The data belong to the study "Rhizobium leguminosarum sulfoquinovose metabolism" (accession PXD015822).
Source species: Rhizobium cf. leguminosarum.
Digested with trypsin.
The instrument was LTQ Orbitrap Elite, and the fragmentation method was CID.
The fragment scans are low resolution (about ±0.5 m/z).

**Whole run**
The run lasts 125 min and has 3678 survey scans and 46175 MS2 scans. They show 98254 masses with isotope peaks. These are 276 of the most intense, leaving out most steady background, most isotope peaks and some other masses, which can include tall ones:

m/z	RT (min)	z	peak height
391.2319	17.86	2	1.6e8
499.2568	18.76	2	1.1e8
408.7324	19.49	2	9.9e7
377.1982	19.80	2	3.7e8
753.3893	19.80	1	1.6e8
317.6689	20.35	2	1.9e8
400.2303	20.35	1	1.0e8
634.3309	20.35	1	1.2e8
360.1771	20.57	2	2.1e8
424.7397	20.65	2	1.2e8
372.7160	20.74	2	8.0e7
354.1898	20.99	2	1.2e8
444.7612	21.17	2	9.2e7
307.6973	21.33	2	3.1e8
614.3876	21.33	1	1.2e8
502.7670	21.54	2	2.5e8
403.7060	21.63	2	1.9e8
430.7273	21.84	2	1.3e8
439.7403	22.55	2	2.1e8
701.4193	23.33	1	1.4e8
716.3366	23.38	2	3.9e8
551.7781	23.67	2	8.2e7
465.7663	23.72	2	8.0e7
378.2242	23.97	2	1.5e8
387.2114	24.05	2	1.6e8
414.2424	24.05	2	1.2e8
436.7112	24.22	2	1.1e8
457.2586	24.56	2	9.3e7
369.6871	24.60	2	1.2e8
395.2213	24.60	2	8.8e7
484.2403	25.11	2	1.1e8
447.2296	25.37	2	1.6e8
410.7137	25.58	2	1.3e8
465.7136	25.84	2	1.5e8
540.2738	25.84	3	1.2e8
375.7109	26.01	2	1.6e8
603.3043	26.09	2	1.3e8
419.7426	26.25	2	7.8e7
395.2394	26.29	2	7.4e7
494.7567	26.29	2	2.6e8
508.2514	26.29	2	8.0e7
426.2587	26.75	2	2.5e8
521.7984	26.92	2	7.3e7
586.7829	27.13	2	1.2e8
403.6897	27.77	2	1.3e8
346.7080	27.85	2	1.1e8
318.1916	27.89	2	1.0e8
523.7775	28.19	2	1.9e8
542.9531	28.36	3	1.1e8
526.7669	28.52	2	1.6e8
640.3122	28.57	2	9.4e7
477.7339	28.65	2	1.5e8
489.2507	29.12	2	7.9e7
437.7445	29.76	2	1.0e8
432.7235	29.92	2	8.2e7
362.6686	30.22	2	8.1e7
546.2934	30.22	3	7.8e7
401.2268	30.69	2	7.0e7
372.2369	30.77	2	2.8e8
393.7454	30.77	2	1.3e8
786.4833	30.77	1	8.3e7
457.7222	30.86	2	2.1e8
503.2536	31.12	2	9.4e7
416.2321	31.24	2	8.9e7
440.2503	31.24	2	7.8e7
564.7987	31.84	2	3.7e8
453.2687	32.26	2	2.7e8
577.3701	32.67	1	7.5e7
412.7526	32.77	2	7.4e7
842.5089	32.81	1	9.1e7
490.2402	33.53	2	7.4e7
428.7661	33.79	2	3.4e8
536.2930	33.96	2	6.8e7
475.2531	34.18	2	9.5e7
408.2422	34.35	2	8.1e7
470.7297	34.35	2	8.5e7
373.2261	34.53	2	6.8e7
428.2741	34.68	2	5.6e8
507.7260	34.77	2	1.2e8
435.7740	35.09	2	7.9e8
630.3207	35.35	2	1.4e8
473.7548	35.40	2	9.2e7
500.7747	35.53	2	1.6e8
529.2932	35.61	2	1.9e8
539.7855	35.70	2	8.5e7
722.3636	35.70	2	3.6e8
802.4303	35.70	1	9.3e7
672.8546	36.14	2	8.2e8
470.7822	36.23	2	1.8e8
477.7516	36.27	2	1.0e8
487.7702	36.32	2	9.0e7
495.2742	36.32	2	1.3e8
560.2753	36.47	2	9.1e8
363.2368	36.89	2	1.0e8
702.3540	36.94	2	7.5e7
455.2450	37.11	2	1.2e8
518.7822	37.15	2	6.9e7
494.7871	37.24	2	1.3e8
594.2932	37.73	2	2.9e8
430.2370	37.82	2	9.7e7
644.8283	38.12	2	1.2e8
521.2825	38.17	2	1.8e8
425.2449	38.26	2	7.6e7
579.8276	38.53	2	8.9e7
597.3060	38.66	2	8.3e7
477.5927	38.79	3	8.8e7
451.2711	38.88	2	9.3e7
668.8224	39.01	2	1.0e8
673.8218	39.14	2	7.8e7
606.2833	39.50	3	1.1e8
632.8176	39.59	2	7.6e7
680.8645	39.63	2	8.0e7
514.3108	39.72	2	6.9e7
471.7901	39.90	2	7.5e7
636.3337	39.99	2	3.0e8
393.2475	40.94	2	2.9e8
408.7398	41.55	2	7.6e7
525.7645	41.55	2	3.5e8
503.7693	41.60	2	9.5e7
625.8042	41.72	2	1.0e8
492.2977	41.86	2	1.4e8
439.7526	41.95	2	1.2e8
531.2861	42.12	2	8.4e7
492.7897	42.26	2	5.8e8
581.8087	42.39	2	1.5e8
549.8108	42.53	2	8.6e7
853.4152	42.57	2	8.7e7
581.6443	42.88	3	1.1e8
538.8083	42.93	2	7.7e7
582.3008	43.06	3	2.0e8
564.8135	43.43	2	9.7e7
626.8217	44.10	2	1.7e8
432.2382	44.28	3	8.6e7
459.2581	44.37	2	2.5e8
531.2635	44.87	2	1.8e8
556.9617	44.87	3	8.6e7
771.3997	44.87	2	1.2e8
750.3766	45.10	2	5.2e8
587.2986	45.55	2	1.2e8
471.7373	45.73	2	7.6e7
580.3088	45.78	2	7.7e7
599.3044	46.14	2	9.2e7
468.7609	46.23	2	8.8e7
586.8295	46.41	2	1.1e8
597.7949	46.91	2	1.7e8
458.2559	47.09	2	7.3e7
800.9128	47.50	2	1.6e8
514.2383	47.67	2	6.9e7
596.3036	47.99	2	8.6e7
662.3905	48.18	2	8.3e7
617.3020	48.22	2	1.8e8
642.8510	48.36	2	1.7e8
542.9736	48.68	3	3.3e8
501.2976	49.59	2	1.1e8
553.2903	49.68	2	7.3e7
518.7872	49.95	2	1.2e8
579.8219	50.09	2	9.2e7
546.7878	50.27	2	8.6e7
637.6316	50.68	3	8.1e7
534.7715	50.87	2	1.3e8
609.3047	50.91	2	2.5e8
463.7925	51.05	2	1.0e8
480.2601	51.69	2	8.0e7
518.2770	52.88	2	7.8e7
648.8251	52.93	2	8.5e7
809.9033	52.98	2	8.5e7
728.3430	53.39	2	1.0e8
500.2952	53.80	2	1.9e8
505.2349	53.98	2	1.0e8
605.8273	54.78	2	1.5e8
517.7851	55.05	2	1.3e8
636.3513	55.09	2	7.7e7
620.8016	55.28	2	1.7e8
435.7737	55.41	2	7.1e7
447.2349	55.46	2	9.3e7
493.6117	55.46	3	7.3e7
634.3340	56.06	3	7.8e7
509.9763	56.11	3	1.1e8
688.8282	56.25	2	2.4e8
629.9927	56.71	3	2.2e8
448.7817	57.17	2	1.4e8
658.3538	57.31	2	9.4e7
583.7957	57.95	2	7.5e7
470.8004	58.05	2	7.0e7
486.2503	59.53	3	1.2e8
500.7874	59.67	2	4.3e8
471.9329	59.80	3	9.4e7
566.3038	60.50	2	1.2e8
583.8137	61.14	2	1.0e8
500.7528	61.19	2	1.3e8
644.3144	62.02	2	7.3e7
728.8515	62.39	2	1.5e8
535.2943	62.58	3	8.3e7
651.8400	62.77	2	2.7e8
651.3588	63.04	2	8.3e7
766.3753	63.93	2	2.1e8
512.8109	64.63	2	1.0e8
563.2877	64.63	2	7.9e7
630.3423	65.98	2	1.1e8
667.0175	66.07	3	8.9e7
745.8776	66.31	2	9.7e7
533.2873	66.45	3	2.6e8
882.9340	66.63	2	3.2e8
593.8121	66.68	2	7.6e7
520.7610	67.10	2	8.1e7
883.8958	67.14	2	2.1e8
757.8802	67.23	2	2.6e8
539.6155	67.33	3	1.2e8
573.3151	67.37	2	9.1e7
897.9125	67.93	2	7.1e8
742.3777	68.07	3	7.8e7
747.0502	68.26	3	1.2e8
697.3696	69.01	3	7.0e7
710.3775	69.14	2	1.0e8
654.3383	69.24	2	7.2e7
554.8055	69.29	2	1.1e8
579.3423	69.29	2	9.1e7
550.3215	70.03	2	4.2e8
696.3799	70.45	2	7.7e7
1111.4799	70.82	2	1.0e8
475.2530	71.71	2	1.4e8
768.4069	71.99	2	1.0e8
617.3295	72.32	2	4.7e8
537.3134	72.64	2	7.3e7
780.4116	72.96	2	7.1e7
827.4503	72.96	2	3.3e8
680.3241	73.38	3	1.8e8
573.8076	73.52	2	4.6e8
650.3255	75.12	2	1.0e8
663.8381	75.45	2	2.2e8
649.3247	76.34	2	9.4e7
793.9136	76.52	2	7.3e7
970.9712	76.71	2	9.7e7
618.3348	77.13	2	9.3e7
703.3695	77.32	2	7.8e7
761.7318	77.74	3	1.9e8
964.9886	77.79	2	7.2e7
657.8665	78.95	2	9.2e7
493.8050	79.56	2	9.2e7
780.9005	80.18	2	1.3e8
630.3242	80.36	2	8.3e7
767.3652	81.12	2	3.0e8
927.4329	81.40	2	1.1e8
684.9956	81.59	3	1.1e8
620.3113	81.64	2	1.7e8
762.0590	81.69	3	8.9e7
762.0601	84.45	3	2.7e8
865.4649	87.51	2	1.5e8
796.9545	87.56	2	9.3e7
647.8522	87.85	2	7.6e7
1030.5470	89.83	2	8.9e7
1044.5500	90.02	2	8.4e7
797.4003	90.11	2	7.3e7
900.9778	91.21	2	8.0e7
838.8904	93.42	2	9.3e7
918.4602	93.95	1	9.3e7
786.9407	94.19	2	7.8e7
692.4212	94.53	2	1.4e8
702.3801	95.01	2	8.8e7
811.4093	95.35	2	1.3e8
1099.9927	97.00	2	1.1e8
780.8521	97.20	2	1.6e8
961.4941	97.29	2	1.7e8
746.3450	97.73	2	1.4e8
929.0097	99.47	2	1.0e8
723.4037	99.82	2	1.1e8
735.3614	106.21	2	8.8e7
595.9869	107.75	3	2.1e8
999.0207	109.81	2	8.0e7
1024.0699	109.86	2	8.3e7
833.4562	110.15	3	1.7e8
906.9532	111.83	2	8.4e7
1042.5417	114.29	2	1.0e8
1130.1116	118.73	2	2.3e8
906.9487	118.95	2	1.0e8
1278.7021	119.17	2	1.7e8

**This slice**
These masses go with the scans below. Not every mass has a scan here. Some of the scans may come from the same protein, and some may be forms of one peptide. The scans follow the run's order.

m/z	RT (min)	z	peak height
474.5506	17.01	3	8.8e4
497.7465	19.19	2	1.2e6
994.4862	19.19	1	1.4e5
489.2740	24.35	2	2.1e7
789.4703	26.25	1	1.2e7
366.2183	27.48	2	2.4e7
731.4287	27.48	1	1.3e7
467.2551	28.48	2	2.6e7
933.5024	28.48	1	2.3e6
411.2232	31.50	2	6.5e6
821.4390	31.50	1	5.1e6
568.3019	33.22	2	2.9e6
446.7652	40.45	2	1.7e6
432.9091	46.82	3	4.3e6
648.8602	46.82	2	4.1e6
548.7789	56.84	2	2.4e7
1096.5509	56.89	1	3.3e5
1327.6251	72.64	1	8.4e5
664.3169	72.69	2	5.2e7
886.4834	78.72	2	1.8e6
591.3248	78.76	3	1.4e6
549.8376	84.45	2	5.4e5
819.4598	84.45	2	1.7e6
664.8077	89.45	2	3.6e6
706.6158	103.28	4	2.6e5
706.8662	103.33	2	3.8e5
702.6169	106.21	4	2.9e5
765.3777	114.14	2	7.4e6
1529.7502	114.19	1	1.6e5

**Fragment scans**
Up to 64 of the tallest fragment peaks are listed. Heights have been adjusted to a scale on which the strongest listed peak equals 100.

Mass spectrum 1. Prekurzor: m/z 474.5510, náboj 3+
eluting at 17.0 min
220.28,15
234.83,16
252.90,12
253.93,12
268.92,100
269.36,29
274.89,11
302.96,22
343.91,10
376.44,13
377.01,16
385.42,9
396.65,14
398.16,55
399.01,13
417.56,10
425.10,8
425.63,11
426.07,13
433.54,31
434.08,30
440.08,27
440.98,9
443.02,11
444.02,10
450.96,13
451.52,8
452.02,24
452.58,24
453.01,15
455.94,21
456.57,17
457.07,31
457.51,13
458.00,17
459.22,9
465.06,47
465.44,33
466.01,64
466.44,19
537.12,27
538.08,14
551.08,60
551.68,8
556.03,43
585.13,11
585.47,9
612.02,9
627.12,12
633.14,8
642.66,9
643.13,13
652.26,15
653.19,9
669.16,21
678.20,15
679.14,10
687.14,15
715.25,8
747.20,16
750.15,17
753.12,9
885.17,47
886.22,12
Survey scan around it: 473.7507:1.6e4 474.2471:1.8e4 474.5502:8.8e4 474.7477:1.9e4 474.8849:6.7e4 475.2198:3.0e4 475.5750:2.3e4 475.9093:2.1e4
ID: HDSTDITDPHQR
ID confidence: 99%
Fragment assignments: 268.92 = y4^2, 551.08 = b10-H2O^2, 885.17 = b8, 556.03 = b5, 433.54 = y7^2, 537.12 = y4, 440.08 = y3, 302.96 = y2, 669.16 = b6, 652.26 = y5, 643.13 = y11^2, 886.22 = b8 M+1, 252.90 = b2, 585.13 = y10^2, 443.02 = b8^2, 753.12 = y6, 653.19 = y5 M+1

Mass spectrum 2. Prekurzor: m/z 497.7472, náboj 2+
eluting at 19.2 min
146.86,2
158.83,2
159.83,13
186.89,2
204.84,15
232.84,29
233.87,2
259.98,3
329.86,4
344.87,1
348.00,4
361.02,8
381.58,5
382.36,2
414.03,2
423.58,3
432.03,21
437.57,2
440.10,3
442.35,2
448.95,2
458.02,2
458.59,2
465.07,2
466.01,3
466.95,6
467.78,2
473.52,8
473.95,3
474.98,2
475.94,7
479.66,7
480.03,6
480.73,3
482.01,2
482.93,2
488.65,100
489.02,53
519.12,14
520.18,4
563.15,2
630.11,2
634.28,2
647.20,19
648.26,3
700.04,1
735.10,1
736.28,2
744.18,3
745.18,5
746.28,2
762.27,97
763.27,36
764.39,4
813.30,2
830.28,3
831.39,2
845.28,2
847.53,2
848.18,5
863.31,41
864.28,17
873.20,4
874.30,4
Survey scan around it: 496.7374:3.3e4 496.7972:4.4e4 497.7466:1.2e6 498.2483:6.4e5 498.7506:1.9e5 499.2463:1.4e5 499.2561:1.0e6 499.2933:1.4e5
ID: MTDQSATIK
ID confidence: 99%
Fragment assignments: 488.65 = prec-H2O^2, 762.27 = y7, 863.31 = y8, 763.27 = y7 M+1, 232.84 = b2, 432.03 = y4 or y8^2, 647.20 = y6, 864.28 = y8 M+1, 204.84 = a2, 519.12 = y5, 361.02 = y3, 475.94 = b4, 745.18 = y7-NH3, 381.58 = y7^2, 848.18 = b8, 520.18 = y5 M+1, 348.00 = b3, 329.86 = b3-H2O, 259.98 = y2, 744.18 = y7-H2O, 830.28 = b8-H2O, 648.26 = y6 M+1, 630.11 = y6-NH3, 458.02 = b4-H2O, 831.39 = b8-H2O M+1, 746.28 = y7-NH3 M+1, 735.10 = b7

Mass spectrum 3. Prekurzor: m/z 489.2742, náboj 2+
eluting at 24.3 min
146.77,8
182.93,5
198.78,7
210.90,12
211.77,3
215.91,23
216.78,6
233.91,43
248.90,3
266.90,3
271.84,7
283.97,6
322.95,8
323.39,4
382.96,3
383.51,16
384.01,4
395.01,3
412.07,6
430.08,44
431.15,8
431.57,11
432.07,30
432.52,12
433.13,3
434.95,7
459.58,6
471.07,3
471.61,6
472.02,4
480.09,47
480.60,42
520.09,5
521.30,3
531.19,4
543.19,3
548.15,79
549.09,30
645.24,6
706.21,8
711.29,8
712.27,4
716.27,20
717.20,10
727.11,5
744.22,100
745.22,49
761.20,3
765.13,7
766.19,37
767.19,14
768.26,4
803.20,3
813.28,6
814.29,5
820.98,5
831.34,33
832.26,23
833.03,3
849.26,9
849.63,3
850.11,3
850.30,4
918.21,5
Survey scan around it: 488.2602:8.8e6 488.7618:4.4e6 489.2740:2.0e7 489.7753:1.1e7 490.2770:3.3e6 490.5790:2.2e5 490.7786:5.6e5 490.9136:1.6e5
ID: RDYIPVSK
ID confidence: 99%
Fragment assignments: 744.22 = b6, 548.15 = b4, 745.22 = b6 M+1, 480.09 = prec-H2O^2, 430.08 = y4, 233.91 = y2, 831.34 = b7, 549.09 = b4 M+1, 215.91 = y2-H2O or y4^2, 832.26 = b7 M+1, 716.27 = a6, 706.21 = y6, 431.15 = y4 M+1, 434.95 = b3, 412.07 = y4-H2O, 813.28 = b7-H2O, 645.24 = b5, 520.09 = a4, 531.19 = b4-NH3, 543.19 = y5

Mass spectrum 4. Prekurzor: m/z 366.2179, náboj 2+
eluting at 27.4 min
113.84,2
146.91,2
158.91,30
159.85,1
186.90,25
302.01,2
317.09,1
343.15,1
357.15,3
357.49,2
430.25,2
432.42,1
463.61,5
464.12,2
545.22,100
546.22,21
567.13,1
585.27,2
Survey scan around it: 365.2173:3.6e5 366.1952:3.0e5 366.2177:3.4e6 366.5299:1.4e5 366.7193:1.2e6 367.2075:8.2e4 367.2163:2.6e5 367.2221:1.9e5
ID: SVDLAVK
ID confidence: 98%
Fragment assignments: 545.22 = y5, 158.91 = a2, 186.90 = b2, 546.22 = y5 M+1, 357.15 = prec-H2O^2, 430.25 = y4

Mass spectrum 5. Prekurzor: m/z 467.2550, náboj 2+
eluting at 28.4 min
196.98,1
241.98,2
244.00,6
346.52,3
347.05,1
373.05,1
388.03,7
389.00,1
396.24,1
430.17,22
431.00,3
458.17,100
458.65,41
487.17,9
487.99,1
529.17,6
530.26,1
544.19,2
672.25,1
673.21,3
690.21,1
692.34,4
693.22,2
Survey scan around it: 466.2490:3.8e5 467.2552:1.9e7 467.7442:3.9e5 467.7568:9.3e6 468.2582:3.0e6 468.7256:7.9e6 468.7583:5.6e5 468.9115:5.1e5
ID: QLYVGEPK
ID confidence: 99%
Fragment assignments: 458.17 = prec-H2O^2, 430.17 = y4, 487.17 = b4-NH3, 388.03 = b3-NH3, 244.00 = y2, 529.17 = y5, 692.34 = y6, 346.52 = y6^2, 431.00 = y4 M+1, 673.21 = b6-NH3, 693.22 = y6 M+1, 487.99 = b4-NH3 M+1, 530.26 = y5 M+1, 389.00 = b3-NH3 M+1, 373.05 = y3, 690.21 = b6

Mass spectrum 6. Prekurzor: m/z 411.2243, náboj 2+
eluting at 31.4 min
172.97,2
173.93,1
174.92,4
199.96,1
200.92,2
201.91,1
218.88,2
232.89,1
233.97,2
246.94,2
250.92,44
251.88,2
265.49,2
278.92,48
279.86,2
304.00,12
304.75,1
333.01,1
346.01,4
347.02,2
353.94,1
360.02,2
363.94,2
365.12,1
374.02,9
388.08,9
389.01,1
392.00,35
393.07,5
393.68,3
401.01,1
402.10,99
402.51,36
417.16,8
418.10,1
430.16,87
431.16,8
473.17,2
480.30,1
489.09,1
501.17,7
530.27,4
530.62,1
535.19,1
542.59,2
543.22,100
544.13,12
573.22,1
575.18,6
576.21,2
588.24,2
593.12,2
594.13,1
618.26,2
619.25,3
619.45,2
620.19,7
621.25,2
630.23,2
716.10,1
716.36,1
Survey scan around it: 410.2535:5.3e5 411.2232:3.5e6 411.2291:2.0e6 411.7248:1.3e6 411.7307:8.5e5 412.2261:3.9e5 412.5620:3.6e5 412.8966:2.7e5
Relative to scan 3, this peptide measures about 156.10 Da lighter. Recurring here: scan 3's y4 and y5. Shifted by that mass: that scan's b3 to 278.92 (b2 here), b4 to 392.00 (b3 here).
ID: DYIPVSK
ID confidence: 95%
Fragment assignments: 543.22 = y5, 402.10 = prec-H2O^2, 430.16 = y4, 278.92 = b2, 250.92 = a2, 392.00 = b3, 544.13 = y5 M+1, 374.02 = b3-H2O, 431.16 = y4 M+1, 393.07 = b3 M+1, 363.94 = a3

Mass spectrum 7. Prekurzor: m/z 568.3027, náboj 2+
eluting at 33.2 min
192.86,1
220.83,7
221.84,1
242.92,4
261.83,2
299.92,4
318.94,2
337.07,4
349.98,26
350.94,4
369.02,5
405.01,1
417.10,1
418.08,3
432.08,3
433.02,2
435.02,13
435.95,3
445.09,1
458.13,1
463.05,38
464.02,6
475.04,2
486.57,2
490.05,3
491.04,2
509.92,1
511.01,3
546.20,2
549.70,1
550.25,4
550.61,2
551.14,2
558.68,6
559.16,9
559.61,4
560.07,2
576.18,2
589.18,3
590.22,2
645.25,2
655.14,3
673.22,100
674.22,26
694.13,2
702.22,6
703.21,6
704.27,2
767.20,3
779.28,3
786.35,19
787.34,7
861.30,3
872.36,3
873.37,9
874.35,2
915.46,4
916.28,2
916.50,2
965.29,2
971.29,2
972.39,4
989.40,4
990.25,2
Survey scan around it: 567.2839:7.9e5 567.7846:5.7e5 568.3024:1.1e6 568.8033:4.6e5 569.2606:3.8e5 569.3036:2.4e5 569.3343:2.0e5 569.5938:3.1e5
ID: YGELPTTVQK
ID confidence: 99%
Fragment assignments: 673.22 = y6, 463.05 = b4, 674.22 = y6 M+1, 349.98 = b3, 786.35 = y7, 435.02 = a4, 220.83 = b2, 787.34 = y7 M+1, 464.02 = b4 M+1, 915.46 = y8, 350.94 = b3 M+1, 989.40 = b9, 337.07 = y6^2, 861.30 = b8, 475.04 = y4, 576.18 = y5, 916.28 = y8 M+1, 990.25 = b9 M+1

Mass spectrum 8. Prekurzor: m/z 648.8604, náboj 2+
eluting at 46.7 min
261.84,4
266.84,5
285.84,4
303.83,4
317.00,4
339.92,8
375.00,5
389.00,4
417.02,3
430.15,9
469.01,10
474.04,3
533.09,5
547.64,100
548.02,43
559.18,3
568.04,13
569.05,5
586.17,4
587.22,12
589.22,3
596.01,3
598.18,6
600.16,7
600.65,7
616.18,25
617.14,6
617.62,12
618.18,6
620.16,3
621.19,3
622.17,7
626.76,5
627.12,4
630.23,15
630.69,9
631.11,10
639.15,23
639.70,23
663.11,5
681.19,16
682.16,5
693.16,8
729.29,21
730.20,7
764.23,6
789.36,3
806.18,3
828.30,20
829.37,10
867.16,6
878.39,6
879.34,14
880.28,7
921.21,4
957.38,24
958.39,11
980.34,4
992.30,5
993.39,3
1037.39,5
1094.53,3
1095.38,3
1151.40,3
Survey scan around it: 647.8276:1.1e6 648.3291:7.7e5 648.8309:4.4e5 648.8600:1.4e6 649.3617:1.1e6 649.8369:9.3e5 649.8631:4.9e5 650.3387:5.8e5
ID: TTHEVLGELGIK
ID confidence: 99%
Fragment assignments: 547.64 = y10^2, 616.18 = y6, 957.38 = y9, 639.70 = prec-H2O^2, 729.29 = y7, 828.30 = y8, 681.19 = b6, 568.04 = b5, 958.39 = y9 M+1, 829.37 = y8 M+1, 469.01 = b4, 430.15 = y4, 339.92 = b3, 730.20 = y7 M+1, 867.16 = b8, 617.14 = y6 M+1, 663.11 = b6-H2O, 1037.39 = b10, 682.16 = b6 M+1, 569.05 = b5 M+1, 980.34 = b9, 317.00 = y3, 1094.53 = y10, 559.18 = y5, 1095.38 = y10 M+1

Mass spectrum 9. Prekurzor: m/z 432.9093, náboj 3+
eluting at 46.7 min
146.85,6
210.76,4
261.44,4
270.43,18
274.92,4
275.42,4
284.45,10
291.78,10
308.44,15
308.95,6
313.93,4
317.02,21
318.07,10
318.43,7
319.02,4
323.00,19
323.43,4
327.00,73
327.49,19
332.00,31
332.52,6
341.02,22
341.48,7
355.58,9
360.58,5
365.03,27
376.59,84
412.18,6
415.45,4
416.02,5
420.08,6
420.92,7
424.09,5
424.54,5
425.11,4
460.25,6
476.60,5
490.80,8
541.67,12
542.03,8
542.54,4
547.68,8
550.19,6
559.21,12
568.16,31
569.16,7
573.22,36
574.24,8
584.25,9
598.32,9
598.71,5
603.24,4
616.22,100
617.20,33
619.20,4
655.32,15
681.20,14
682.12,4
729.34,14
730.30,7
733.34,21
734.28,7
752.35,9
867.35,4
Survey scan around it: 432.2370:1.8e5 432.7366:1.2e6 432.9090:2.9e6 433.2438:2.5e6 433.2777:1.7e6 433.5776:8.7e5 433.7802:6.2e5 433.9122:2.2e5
Same neutral mass as scan 8, in a different charge state and at about the same time. Recurring here: scan 8's b5, b6, b8, y3, y5, y6, y7 and y10^2.
ID: TTHEVLGELGIK
ID confidence: 99%
Fragment assignments: 616.22 = y6, 617.20 = y6 M+1, 332.00 = b6-H2O^2, 568.16 = b5, 365.03 = y7^2, 341.02 = b6^2, 317.02 = y3, 308.44 = y6^2, 729.34 = y7, 681.20 = b6, 559.21 = y5, 284.45 = b5^2, 598.32 = y11^2, 490.80 = b9^2, 547.68 = y10^2, 730.30 = y7 M+1, 569.16 = b5 M+1, 550.19 = b5-H2O, 412.18 = y4-H2O, 682.12 = b6 M+1, 867.35 = b8

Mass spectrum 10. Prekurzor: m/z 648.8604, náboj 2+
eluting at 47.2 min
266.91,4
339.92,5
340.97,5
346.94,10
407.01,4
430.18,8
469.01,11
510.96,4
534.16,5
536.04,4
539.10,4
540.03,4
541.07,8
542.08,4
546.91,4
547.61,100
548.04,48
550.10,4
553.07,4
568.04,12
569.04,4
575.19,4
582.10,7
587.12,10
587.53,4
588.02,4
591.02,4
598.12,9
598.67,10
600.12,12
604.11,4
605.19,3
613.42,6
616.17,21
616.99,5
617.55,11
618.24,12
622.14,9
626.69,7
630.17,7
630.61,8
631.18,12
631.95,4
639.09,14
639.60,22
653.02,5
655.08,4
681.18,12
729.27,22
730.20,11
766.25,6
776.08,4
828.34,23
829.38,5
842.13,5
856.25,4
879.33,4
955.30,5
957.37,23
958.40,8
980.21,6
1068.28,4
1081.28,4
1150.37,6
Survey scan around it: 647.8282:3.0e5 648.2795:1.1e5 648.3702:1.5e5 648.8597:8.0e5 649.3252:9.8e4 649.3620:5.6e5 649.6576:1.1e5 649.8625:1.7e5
The same precursor as scan 8. Shared peaks include scan 8's b6, b9, y4, y6, y7, y8, y9 and y10^2.
ID: TTHEVLGELGIK
ID confidence: 99%
Fragment assignments: 547.61 = y10^2, 828.34 = y8, 957.37 = y9, 729.27 = y7, 639.60 = prec-H2O^2, 616.17 = y6, 681.18 = b6, 568.04 = b5, 469.01 = b4, 730.20 = y7 M+1, 598.67 = y11^2, 958.40 = y9 M+1, 430.18 = y4, 1150.37 = b11, 980.21 = b9, 829.38 = y8 M+1, 616.99 = y6 M+1, 339.92 = b3, 550.10 = b5-H2O, 569.04 = b5 M+1

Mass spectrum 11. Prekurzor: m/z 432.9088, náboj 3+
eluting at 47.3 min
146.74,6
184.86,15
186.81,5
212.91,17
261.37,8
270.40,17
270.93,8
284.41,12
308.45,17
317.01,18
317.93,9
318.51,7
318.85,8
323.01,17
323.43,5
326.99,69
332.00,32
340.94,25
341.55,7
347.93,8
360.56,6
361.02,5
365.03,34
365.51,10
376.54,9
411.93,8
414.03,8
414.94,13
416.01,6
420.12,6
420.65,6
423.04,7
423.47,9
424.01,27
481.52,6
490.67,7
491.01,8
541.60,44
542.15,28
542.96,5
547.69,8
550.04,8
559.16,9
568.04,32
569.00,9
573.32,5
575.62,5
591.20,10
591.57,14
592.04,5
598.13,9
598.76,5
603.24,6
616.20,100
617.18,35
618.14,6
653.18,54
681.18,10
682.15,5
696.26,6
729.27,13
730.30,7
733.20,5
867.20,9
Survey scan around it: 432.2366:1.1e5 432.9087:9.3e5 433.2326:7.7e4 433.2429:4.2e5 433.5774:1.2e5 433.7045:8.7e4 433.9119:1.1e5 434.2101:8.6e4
The same precursor as scan 9. Shared peaks include that scan's b9^2, y3, y5, y6, y6^2, y7, y7^2 and y10^2.
ID: TTHEVLGELGIK
ID confidence: 99%
Fragment assignments: 616.20 = y6, 617.18 = y6 M+1, 365.03 = y7^2, 332.00 = b6-H2O^2, 568.04 = b5, 542.15 = y5-NH3, 340.94 = b6^2, 317.01 = y3, 308.45 = y6^2, 184.86 = b2-H2O, 729.27 = y7, 414.94 = y8^2, 284.41 = b5^2, 681.18 = b6, 569.00 = b5 M+1, 867.20 = b8, 559.16 = y5, 547.69 = y10^2, 550.04 = b5-H2O, 490.67 = b9^2, 730.30 = y7 M+1, 360.56 = b7-H2O^2, 542.96 = y5-NH3 M+1, 575.62 = b11^2, 682.15 = b6 M+1

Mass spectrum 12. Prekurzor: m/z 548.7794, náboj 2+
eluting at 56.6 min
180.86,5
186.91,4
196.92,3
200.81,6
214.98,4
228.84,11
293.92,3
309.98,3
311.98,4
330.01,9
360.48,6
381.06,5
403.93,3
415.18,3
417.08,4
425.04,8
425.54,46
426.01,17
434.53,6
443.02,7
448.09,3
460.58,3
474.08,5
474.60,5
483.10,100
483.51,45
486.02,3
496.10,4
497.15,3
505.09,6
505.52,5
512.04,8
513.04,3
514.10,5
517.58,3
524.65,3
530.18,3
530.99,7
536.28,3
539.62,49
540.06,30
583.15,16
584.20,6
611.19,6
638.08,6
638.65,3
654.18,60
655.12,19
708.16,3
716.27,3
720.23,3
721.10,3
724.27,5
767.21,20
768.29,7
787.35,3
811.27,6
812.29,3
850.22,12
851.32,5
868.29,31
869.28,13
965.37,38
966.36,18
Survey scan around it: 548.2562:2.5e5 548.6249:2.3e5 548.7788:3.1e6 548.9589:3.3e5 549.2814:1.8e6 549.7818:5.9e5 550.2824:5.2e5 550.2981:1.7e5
ID: MPTLAAMAYK
ID confidence: 99%
Fragment assignments: 483.10 = y9^2, 654.18 = y6, 539.62 = prec-H2O^2, 425.54 = y8-H2O^2, 965.37 = y9, 868.29 = y8, 767.21 = y7, 655.12 = y6 M+1, 966.36 = y9 M+1, 583.15 = y5, 869.28 = y8 M+1, 850.22 = y8-H2O, 228.84 = b2, 330.01 = b3, 512.04 = y4, 425.04 = b4-H2O, 768.29 = y7 M+1, 443.02 = b4, 434.53 = y8^2, 584.20 = y5 M+1, 381.06 = y3, 514.10 = b5, 311.98 = b3-H2O, 496.10 = b5-H2O, 309.98 = y2, 787.35 = b8, 513.04 = y4 M+1, 716.27 = b7

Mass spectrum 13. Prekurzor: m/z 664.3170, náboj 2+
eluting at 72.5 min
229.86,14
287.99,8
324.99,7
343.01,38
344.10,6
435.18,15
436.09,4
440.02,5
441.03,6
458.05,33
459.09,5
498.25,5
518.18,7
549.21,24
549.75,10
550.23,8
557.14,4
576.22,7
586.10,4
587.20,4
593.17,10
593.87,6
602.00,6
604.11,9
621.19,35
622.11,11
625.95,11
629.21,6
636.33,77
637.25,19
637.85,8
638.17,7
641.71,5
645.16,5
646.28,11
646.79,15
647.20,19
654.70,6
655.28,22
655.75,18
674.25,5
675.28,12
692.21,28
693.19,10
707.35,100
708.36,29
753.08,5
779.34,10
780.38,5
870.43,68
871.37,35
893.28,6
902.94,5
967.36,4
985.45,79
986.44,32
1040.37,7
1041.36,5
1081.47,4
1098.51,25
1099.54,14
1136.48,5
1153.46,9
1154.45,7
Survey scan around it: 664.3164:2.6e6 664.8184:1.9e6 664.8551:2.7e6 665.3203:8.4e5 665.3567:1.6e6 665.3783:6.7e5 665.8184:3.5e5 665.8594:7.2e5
ID: NDLDYASNFLR
ID confidence: 99%
Fragment assignments: 707.35 = y6, 985.45 = y8, 636.33 = y5, 870.43 = y7, 343.01 = b3, 871.37 = y7 M+1, 621.19 = b5, 458.05 = b4, 986.44 = y8 M+1, 708.36 = y6 M+1, 692.21 = b6, 1098.51 = y9, 549.21 = y4, 655.28 = prec-H2O^2, 637.25 = y5 M+1, 435.18 = y3, 1099.54 = y9 M+1, 675.28 = b6-NH3, 622.11 = b5 M+1, 779.34 = b7, 549.75 = y9^2, 593.17 = a5, 693.19 = b6 M+1, 1153.46 = b10, 604.11 = b5-NH3, 287.99 = y2, 324.99 = b3-H2O, 1154.45 = b10 M+1, 1040.37 = b9, 441.03 = b4-NH3, 893.28 = b8, 780.38 = b7 M+1, 1041.36 = b9 M+1, 1136.48 = b10-NH3, 459.09 = b4 M+1, 674.25 = b6-H2O, 440.02 = b4-H2O, 1081.47 = y9-NH3, 967.36 = y8-H2O, 436.09 = y3 M+1

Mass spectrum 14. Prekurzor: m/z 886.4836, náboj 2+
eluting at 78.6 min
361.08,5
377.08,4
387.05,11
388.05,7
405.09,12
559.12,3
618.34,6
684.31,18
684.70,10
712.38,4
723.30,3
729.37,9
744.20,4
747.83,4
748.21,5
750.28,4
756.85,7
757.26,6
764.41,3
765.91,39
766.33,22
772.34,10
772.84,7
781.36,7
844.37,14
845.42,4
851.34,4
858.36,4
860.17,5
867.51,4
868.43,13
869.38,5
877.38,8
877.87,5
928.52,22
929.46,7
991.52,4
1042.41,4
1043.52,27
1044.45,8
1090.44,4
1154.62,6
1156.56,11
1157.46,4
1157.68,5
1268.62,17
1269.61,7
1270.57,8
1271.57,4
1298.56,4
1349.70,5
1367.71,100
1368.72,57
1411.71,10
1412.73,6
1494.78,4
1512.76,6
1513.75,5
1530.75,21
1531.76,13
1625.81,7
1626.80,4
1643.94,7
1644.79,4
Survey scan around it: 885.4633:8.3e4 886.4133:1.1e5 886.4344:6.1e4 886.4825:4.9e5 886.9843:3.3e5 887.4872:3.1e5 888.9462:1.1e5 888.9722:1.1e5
ID: KLYPNIDFYSGITLK
ID confidence: 99%
Fragment assignments: 1367.71 = y12, 1368.72 = y12 M+1, 765.91 = y13^2, 1043.52 = y9, 928.52 = y8, 1530.75 = y13, 684.31 = y12^2, 844.37 = b7, 1531.76 = y13 M+1, 405.09 = b3, 1156.56 = y10, 1411.71 = b12, 729.37 = b6, 1044.45 = y9 M+1, 1270.57 = y11, 781.36 = y7, 1643.94 = y14, 929.46 = y8 M+1, 618.34 = y6, 1412.73 = b12 M+1, 1154.62 = b9, 361.08 = y3, 1349.70 = y12-H2O, 1644.79 = y14 M+1, 991.52 = b8, 845.42 = b7 M+1, 1157.46 = y10 M+1, 1298.56 = b11, 712.38 = b6-NH3, 1494.78 = b13-H2O, 1271.57 = y11 M+1, 764.41 = y7-NH3

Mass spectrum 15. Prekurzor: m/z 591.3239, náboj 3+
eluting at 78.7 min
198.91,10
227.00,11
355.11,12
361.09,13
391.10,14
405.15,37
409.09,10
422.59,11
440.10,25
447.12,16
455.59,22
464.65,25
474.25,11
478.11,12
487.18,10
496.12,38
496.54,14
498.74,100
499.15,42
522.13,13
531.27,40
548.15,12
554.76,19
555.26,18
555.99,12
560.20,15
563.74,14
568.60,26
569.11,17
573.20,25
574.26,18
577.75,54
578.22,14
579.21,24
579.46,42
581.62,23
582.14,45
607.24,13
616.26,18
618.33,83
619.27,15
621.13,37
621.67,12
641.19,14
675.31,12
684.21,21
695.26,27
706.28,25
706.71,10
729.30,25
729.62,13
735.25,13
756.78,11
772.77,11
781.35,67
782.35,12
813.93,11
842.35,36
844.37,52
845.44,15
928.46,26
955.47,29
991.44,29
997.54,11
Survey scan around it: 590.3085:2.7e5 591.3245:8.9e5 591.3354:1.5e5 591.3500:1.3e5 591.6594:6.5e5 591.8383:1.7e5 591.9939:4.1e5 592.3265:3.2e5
The same neutral mass as scan 14, in a different charge state and at about the same time. The peaks in common include that scan's b6, b7, b8, y3, y6, y7, y8 and y12^2.
ID: KLYPNIDFYSGITLK
ID confidence: 99%
Fragment assignments: 618.33 = y6, 781.35 = y7, 577.75 = b9^2, 844.37 = b7, 531.27 = y5, 496.12 = b8^2, 621.13 = b10^2, 405.15 = b3, 991.44 = b8, 928.46 = y8, 464.65 = y8^2, 729.30 = b6, 706.28 = b12^2, 579.21 = y10^2, 684.21 = y12^2, 616.26 = b5, 619.27 = y6 M+1, 845.44 = b7 M+1, 391.10 = y7^2, 361.09 = y3, 522.13 = y9^2, 782.35 = y7 M+1, 474.25 = y4, 422.59 = b7^2, 756.78 = b13^2 or y13-H2O^2

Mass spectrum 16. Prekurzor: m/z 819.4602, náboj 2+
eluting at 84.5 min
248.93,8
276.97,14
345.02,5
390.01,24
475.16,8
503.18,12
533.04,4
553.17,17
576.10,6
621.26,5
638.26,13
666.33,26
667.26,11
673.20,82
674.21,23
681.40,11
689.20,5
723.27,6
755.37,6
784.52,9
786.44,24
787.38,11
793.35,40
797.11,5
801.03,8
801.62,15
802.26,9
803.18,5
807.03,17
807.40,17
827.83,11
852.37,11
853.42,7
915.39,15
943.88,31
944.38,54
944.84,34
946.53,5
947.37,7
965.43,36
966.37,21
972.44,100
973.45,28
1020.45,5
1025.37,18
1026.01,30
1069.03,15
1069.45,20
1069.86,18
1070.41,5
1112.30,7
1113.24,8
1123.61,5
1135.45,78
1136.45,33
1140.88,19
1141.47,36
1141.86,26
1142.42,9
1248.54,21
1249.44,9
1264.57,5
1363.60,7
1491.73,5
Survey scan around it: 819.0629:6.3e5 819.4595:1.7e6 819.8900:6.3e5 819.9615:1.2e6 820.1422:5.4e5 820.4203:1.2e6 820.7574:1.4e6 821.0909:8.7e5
Compared with scan 7, this peptide measures about 502.32 Da heavier. The peaks in common include that scan's y4, y5, y6, y7 and y8. Moved by the same mass: that scan's b2 to 723.27 (b6 here), b3 to 852.37 (b7 here), b4 to 965.43 (b8 here), b8 to 1363.60 (b12 here), b9 to 1491.73 (b13 here).
ID: YLLLYGELPTTVQK
ID confidence: 99%
Fragment assignments: 972.44 = y9, 673.20 = y6, 1135.45 = y10, 965.43 = b8, 1136.45 = y10 M+1, 973.45 = y9 M+1, 666.33 = b5, 390.01 = b3, 786.44 = y7, 674.21 = y6 M+1, 1248.54 = y11, 966.37 = b8 M+1, 915.39 = y8, 276.97 = b2, 638.26 = a5, 503.18 = b4, 681.40 = y12^2, 787.38 = y7 M+1, 852.37 = b7, 667.26 = b5 M+1, 1249.44 = y11 M+1, 248.93 = a2, 475.16 = y4, 1363.60 = b12, 853.42 = b7 M+1, 947.37 = b8-H2O, 723.27 = b6, 576.10 = y5, 1264.57 = b11, 1491.73 = b13

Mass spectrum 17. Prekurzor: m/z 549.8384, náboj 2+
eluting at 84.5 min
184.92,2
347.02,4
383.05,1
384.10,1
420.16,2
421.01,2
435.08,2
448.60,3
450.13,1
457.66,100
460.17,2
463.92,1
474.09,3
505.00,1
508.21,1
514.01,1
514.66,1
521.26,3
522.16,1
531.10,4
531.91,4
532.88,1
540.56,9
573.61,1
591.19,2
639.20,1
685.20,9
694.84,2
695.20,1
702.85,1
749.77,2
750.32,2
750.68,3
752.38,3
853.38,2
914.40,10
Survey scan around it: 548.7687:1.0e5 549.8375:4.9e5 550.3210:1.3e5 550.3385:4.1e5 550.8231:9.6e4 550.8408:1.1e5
ID: AIPILMLTAR
ID confidence: 99%
Fragment assignments: 457.66 = y8^2, 914.40 = y8, 540.56 = prec-H2O^2, 347.02 = y3, 448.60 = y8-H2O^2, 752.38 = b7, 591.19 = y5, 853.38 = b8, 460.17 = y4, 508.21 = b5

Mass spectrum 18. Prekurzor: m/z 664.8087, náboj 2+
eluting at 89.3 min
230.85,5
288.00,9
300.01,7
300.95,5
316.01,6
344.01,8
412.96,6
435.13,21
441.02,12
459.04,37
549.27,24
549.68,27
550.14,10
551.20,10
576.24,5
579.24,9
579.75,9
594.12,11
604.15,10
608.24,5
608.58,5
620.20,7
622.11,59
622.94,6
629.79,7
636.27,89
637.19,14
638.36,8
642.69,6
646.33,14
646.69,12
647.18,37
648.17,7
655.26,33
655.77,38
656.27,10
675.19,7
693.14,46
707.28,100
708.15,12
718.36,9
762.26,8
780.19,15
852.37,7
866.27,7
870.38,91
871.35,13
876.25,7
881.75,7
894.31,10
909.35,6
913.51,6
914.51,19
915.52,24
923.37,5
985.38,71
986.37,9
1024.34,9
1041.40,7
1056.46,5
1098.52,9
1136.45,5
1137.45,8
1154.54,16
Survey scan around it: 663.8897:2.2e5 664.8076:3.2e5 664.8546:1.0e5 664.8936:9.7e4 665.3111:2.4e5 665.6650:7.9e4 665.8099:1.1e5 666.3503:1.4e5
Against scan 13, this peptide measures about 0.98 Da heavier. Recurring here: scan 13's y3, y4, y5, y6, y7, y8, y9 and y9^2.
ID: N[+0.9840]DLDYASNFLR
ID confidence: 98%
Fragment assignments: 707.28 = y6, 870.38 = y7, 636.27 = y5, 985.38 = y8, 622.11 = b5, 693.14 = b6, 655.77 = prec-H2O^2, 459.04 = b4, 549.68 = y9^2, 549.27 = y4, 435.13 = y3, 1154.54 = b10, 780.19 = b7, 637.19 = y5 M+1, 871.35 = y7 M+1, 708.15 = y6 M+1, 441.02 = b4-H2O, 594.12 = a5, 894.31 = b8, 604.15 = b5-H2O, 1098.52 = y9, 288.00 = y2, 1024.34 = b9-NH3, 986.37 = y8 M+1, 344.01 = b3, 1137.45 = b10-NH3, 762.26 = b7-H2O, 876.25 = b8-H2O, 852.37 = y7-H2O, 1041.40 = b9, 675.19 = b6-H2O, 866.27 = a8, 316.01 = a3, 622.94 = b5 M+1, 1136.45 = b10-H2O, 230.85 = b2

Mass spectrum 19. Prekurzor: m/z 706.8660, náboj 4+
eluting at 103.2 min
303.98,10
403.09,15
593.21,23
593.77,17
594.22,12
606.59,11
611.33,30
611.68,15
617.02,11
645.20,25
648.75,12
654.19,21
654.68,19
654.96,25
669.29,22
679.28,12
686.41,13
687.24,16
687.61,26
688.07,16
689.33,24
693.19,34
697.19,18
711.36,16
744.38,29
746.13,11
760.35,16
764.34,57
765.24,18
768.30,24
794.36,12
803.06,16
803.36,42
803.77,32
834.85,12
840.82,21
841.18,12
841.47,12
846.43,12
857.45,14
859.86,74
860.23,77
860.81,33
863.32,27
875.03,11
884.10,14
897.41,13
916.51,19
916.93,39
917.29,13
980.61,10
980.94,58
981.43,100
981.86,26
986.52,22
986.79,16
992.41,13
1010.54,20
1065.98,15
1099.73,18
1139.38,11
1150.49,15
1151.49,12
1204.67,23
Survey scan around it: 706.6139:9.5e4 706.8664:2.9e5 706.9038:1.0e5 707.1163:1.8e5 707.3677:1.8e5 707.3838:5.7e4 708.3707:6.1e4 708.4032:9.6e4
ID: TTHEVLGELGIKDDPLLEVAM[+15.9949]ELER isolated at M+1
ID confidence: 99%
Fragment assignments: 981.43 = b18^2, 860.23 = b16^2, 764.34 = y6, 916.93 = b17^2, 693.19 = y5, 803.77 = b15^2, 863.32 = y7, 697.19 = b13^2, 765.24 = y6 M+1, 1065.98 = b20^2, 1150.49 = b11, 992.41 = y8, 1151.49 = b11 M+1, 303.98 = y2

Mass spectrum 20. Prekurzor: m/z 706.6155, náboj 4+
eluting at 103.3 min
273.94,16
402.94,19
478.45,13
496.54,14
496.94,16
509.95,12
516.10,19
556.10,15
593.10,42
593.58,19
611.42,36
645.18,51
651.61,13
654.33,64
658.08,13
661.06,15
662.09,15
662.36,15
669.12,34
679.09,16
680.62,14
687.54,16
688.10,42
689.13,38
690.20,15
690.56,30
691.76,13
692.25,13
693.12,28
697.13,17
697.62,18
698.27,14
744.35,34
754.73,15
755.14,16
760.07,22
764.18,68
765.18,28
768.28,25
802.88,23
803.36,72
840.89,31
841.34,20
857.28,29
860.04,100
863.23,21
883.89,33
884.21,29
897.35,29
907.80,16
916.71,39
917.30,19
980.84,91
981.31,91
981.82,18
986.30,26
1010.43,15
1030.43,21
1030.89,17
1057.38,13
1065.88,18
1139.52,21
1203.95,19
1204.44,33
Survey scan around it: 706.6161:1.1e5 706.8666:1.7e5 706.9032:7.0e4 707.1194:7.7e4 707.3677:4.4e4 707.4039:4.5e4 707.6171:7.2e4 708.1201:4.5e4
ID: TTHEVLGELGIKDDPLLEVAM[+15.9949]ELER
ID confidence: 99%
Fragment assignments: 860.04 = b16^2, 980.84 = b18^2, 803.36 = b15^2, 764.18 = y6, 654.33 = b18^3, 916.71 = b17^2, 611.42 = b17^3, 1204.44 = b22^2, 883.89 = b24^3, 840.89 = b23^3, 693.12 = y5, 765.18 = y6 M+1, 1139.52 = b21^2, 863.23 = y7, 1030.43 = b19^2, 1065.88 = b20^2, 697.62 = b13^2, 755.14 = b14^2

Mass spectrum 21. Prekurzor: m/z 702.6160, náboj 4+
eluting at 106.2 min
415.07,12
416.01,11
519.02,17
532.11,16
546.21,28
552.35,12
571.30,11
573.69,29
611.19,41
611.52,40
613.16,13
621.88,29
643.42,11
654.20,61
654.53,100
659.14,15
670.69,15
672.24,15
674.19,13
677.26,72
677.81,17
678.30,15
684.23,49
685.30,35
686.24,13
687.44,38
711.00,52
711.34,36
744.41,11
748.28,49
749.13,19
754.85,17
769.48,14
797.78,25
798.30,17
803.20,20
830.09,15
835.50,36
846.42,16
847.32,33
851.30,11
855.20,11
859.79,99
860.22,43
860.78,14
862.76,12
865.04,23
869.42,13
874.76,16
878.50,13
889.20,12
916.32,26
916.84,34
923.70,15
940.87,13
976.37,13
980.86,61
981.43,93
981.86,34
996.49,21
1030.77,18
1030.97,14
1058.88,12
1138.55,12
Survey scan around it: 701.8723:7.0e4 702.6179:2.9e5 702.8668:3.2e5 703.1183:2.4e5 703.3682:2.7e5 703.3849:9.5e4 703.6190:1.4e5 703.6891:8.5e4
Against scan 20, the neutral mass is about 16.00 Da lighter. The peaks in common include scan 20's b16^2, b17^2, b17^3, b18^3 and b19^2. Shifted by that mass, divided by the ion's charge: scan 20's b23^3 to 835.50, y5 to 677.26, y6 to 748.28, y7 to 847.32.
ID: TTHEVLGELGIKDDPLLEVAMELER
ID confidence: 99%
Fragment assignments: 654.53 = b18^3, 859.79 = b16^2, 981.43 = b18^2, 677.26 = y5, 711.00 = b20^3, 748.28 = y6, 611.52 = b17^3, 687.44 = b19^3, 835.50 = b23^3, 916.84 = b17^2, 847.32 = y7, 546.21 = y4, 749.13 = y6 M+1, 1030.77 = b19^2, 754.85 = b14^2 or b21^3, 976.37 = y8

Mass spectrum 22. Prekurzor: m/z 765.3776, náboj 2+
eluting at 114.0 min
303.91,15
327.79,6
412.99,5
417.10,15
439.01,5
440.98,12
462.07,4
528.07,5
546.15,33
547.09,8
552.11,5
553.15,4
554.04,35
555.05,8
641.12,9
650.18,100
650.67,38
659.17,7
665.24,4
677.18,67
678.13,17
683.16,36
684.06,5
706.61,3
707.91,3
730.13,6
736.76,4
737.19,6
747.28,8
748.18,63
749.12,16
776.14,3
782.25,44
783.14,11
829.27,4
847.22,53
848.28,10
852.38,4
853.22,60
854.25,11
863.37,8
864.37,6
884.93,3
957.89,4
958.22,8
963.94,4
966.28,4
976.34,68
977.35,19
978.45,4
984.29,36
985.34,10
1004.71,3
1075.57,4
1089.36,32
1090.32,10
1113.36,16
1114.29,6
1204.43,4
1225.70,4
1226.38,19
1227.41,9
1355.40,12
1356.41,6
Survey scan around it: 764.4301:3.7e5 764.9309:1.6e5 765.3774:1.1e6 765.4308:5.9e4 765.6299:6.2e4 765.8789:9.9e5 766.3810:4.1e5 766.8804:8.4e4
Against scan 21, this peptide measures about 1277.69 Da lighter. Shared peaks include scan 21's y4, y5, y6, y7 and y8.
ID: DDPLLEVAMELER
ID confidence: 99%
Fragment assignments: 650.18 = y11^2, 976.34 = y8, 677.18 = y5, 748.18 = y6, 853.22 = b8, 847.22 = y7, 782.25 = b7, 683.16 = b6, 984.29 = b9, 554.04 = b5, 546.15 = y4, 1089.36 = y9, 977.35 = y8 M+1, 1226.38 = b11, 678.13 = y5 M+1, 749.12 = y6 M+1, 1113.36 = b10, 417.10 = y3, 303.91 = y2, 1355.40 = b12, 440.98 = b4, 854.25 = b8 M+1, 783.14 = b7 M+1, 985.34 = b9 M+1, 848.28 = y7 M+1, 1090.32 = y9 M+1, 1227.41 = b11 M+1, 958.22 = y8-H2O, 555.05 = b5 M+1, 547.09 = y4 M+1, 659.17 = y5-H2O, 1356.41 = b12 M+1, 730.13 = y6-H2O, 1114.29 = b10 M+1, 684.06 = b6 M+1, 528.07 = y4-H2O, 412.99 = a4, 665.24 = b6-H2O, 829.27 = y7-H2O, 966.28 = b9-H2O, 707.91 = y12^2

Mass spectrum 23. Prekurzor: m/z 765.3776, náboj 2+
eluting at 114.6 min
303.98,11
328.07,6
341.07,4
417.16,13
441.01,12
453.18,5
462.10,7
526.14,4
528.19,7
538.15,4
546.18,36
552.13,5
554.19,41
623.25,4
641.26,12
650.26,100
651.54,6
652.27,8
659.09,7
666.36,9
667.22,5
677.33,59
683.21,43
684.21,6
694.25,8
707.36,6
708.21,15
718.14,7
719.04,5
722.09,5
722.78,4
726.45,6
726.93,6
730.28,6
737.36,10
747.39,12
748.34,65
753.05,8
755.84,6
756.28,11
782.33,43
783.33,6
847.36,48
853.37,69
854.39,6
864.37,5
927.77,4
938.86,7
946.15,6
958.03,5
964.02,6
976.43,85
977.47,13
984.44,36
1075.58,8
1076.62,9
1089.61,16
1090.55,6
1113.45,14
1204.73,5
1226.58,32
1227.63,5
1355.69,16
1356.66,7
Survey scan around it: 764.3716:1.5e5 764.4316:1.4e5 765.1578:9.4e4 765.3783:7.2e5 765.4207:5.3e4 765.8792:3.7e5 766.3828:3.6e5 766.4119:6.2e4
Same precursor as scan 22. The peaks in common include scan 22's y4, y5, y6, y7, y8, y9, y11^2 and y12^2.
ID: DDPLLEVAMELER
ID confidence: 99%
Fragment assignments: 650.26 = y11^2, 976.43 = y8, 853.37 = b8, 748.34 = y6, 677.33 = y5, 847.36 = y7, 782.33 = b7, 683.21 = b6, 554.19 = b5, 546.18 = y4, 984.44 = b9, 1226.58 = b11, 1089.61 = y9, 1355.69 = b12, 708.21 = y12^2, 1113.45 = b10, 977.47 = y8 M+1, 417.16 = y3, 641.26 = y11-H2O^2, 441.01 = b4, 756.28 = prec-H2O^2, 303.98 = y2, 1356.66 = b12 M+1, 528.19 = y4-H2O, 854.39 = b8 M+1, 783.33 = b7 M+1, 684.21 = b6 M+1, 730.28 = y6-H2O, 328.07 = b3, 1090.55 = y9 M+1, 1227.63 = b11 M+1, 526.14 = a5

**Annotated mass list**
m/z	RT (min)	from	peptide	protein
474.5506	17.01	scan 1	HDSTDITDPHQR	gltA
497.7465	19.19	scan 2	MTDQSATIK	gltA
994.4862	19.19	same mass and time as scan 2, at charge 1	MTDQSATIK	gltA
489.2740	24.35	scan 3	RDYIPVSK	gltA
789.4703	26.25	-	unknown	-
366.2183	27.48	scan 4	SVDLAVK	gltA
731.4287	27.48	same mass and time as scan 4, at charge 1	SVDLAVK	gltA
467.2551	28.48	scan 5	QLYVGEPK	gltA
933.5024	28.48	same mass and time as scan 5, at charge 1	QLYVGEPK	gltA
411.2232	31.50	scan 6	DYIPVSK	gltA
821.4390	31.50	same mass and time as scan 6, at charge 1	DYIPVSK	gltA
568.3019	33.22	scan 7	YGELPTTVQK	gltA
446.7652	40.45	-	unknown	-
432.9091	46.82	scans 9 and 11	TTHEVLGELGIK	gltA
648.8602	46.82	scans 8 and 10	TTHEVLGELGIK	gltA
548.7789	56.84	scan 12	MPTLAAMAYK	gltA
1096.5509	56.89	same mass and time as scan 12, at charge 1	MPTLAAMAYK	gltA
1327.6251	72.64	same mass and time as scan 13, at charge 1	NDLDYASNFLR	gltA
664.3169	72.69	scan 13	NDLDYASNFLR	gltA
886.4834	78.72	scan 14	KLYPNIDFYSGITLK	gltA
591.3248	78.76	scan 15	KLYPNIDFYSGITLK	gltA
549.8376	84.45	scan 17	AIPILMLTAR	Regulatory protein VirG (A0A7Y2W7Q9)
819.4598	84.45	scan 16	YLLLYGELPTTVQK	gltA
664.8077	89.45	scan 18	N[+0.9840]DLDYASNFLR	gltA
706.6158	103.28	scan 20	TTHEVLGELGIKDDPLLEVAM[+15.9949]ELER	gltA
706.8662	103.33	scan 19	TTHEVLGELGIKDDPLLEVAM[+15.9949]ELER isolated at M+1	gltA
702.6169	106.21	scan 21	TTHEVLGELGIKDDPLLEVAMELER	gltA
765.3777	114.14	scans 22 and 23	DDPLLEVAMELER	gltA
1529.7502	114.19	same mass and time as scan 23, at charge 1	DDPLLEVAMELER	gltA

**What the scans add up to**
- Scans 1, 2, 3, 4, 5, 6, 7, 8, 9, 10, 11, 12, 13, 14, 15, 16, 18, 19, 20, 21, 22 and 23: 14 peptides of Citrate synthase (gltA, A0A1S9G7H0, Rhizobium laguerreae). These scans cover residues 1-9, 14-20, 88-101, 147-158, 169-178, 190-200, 322-346, 358-372 and 413-428 of its 429 residues.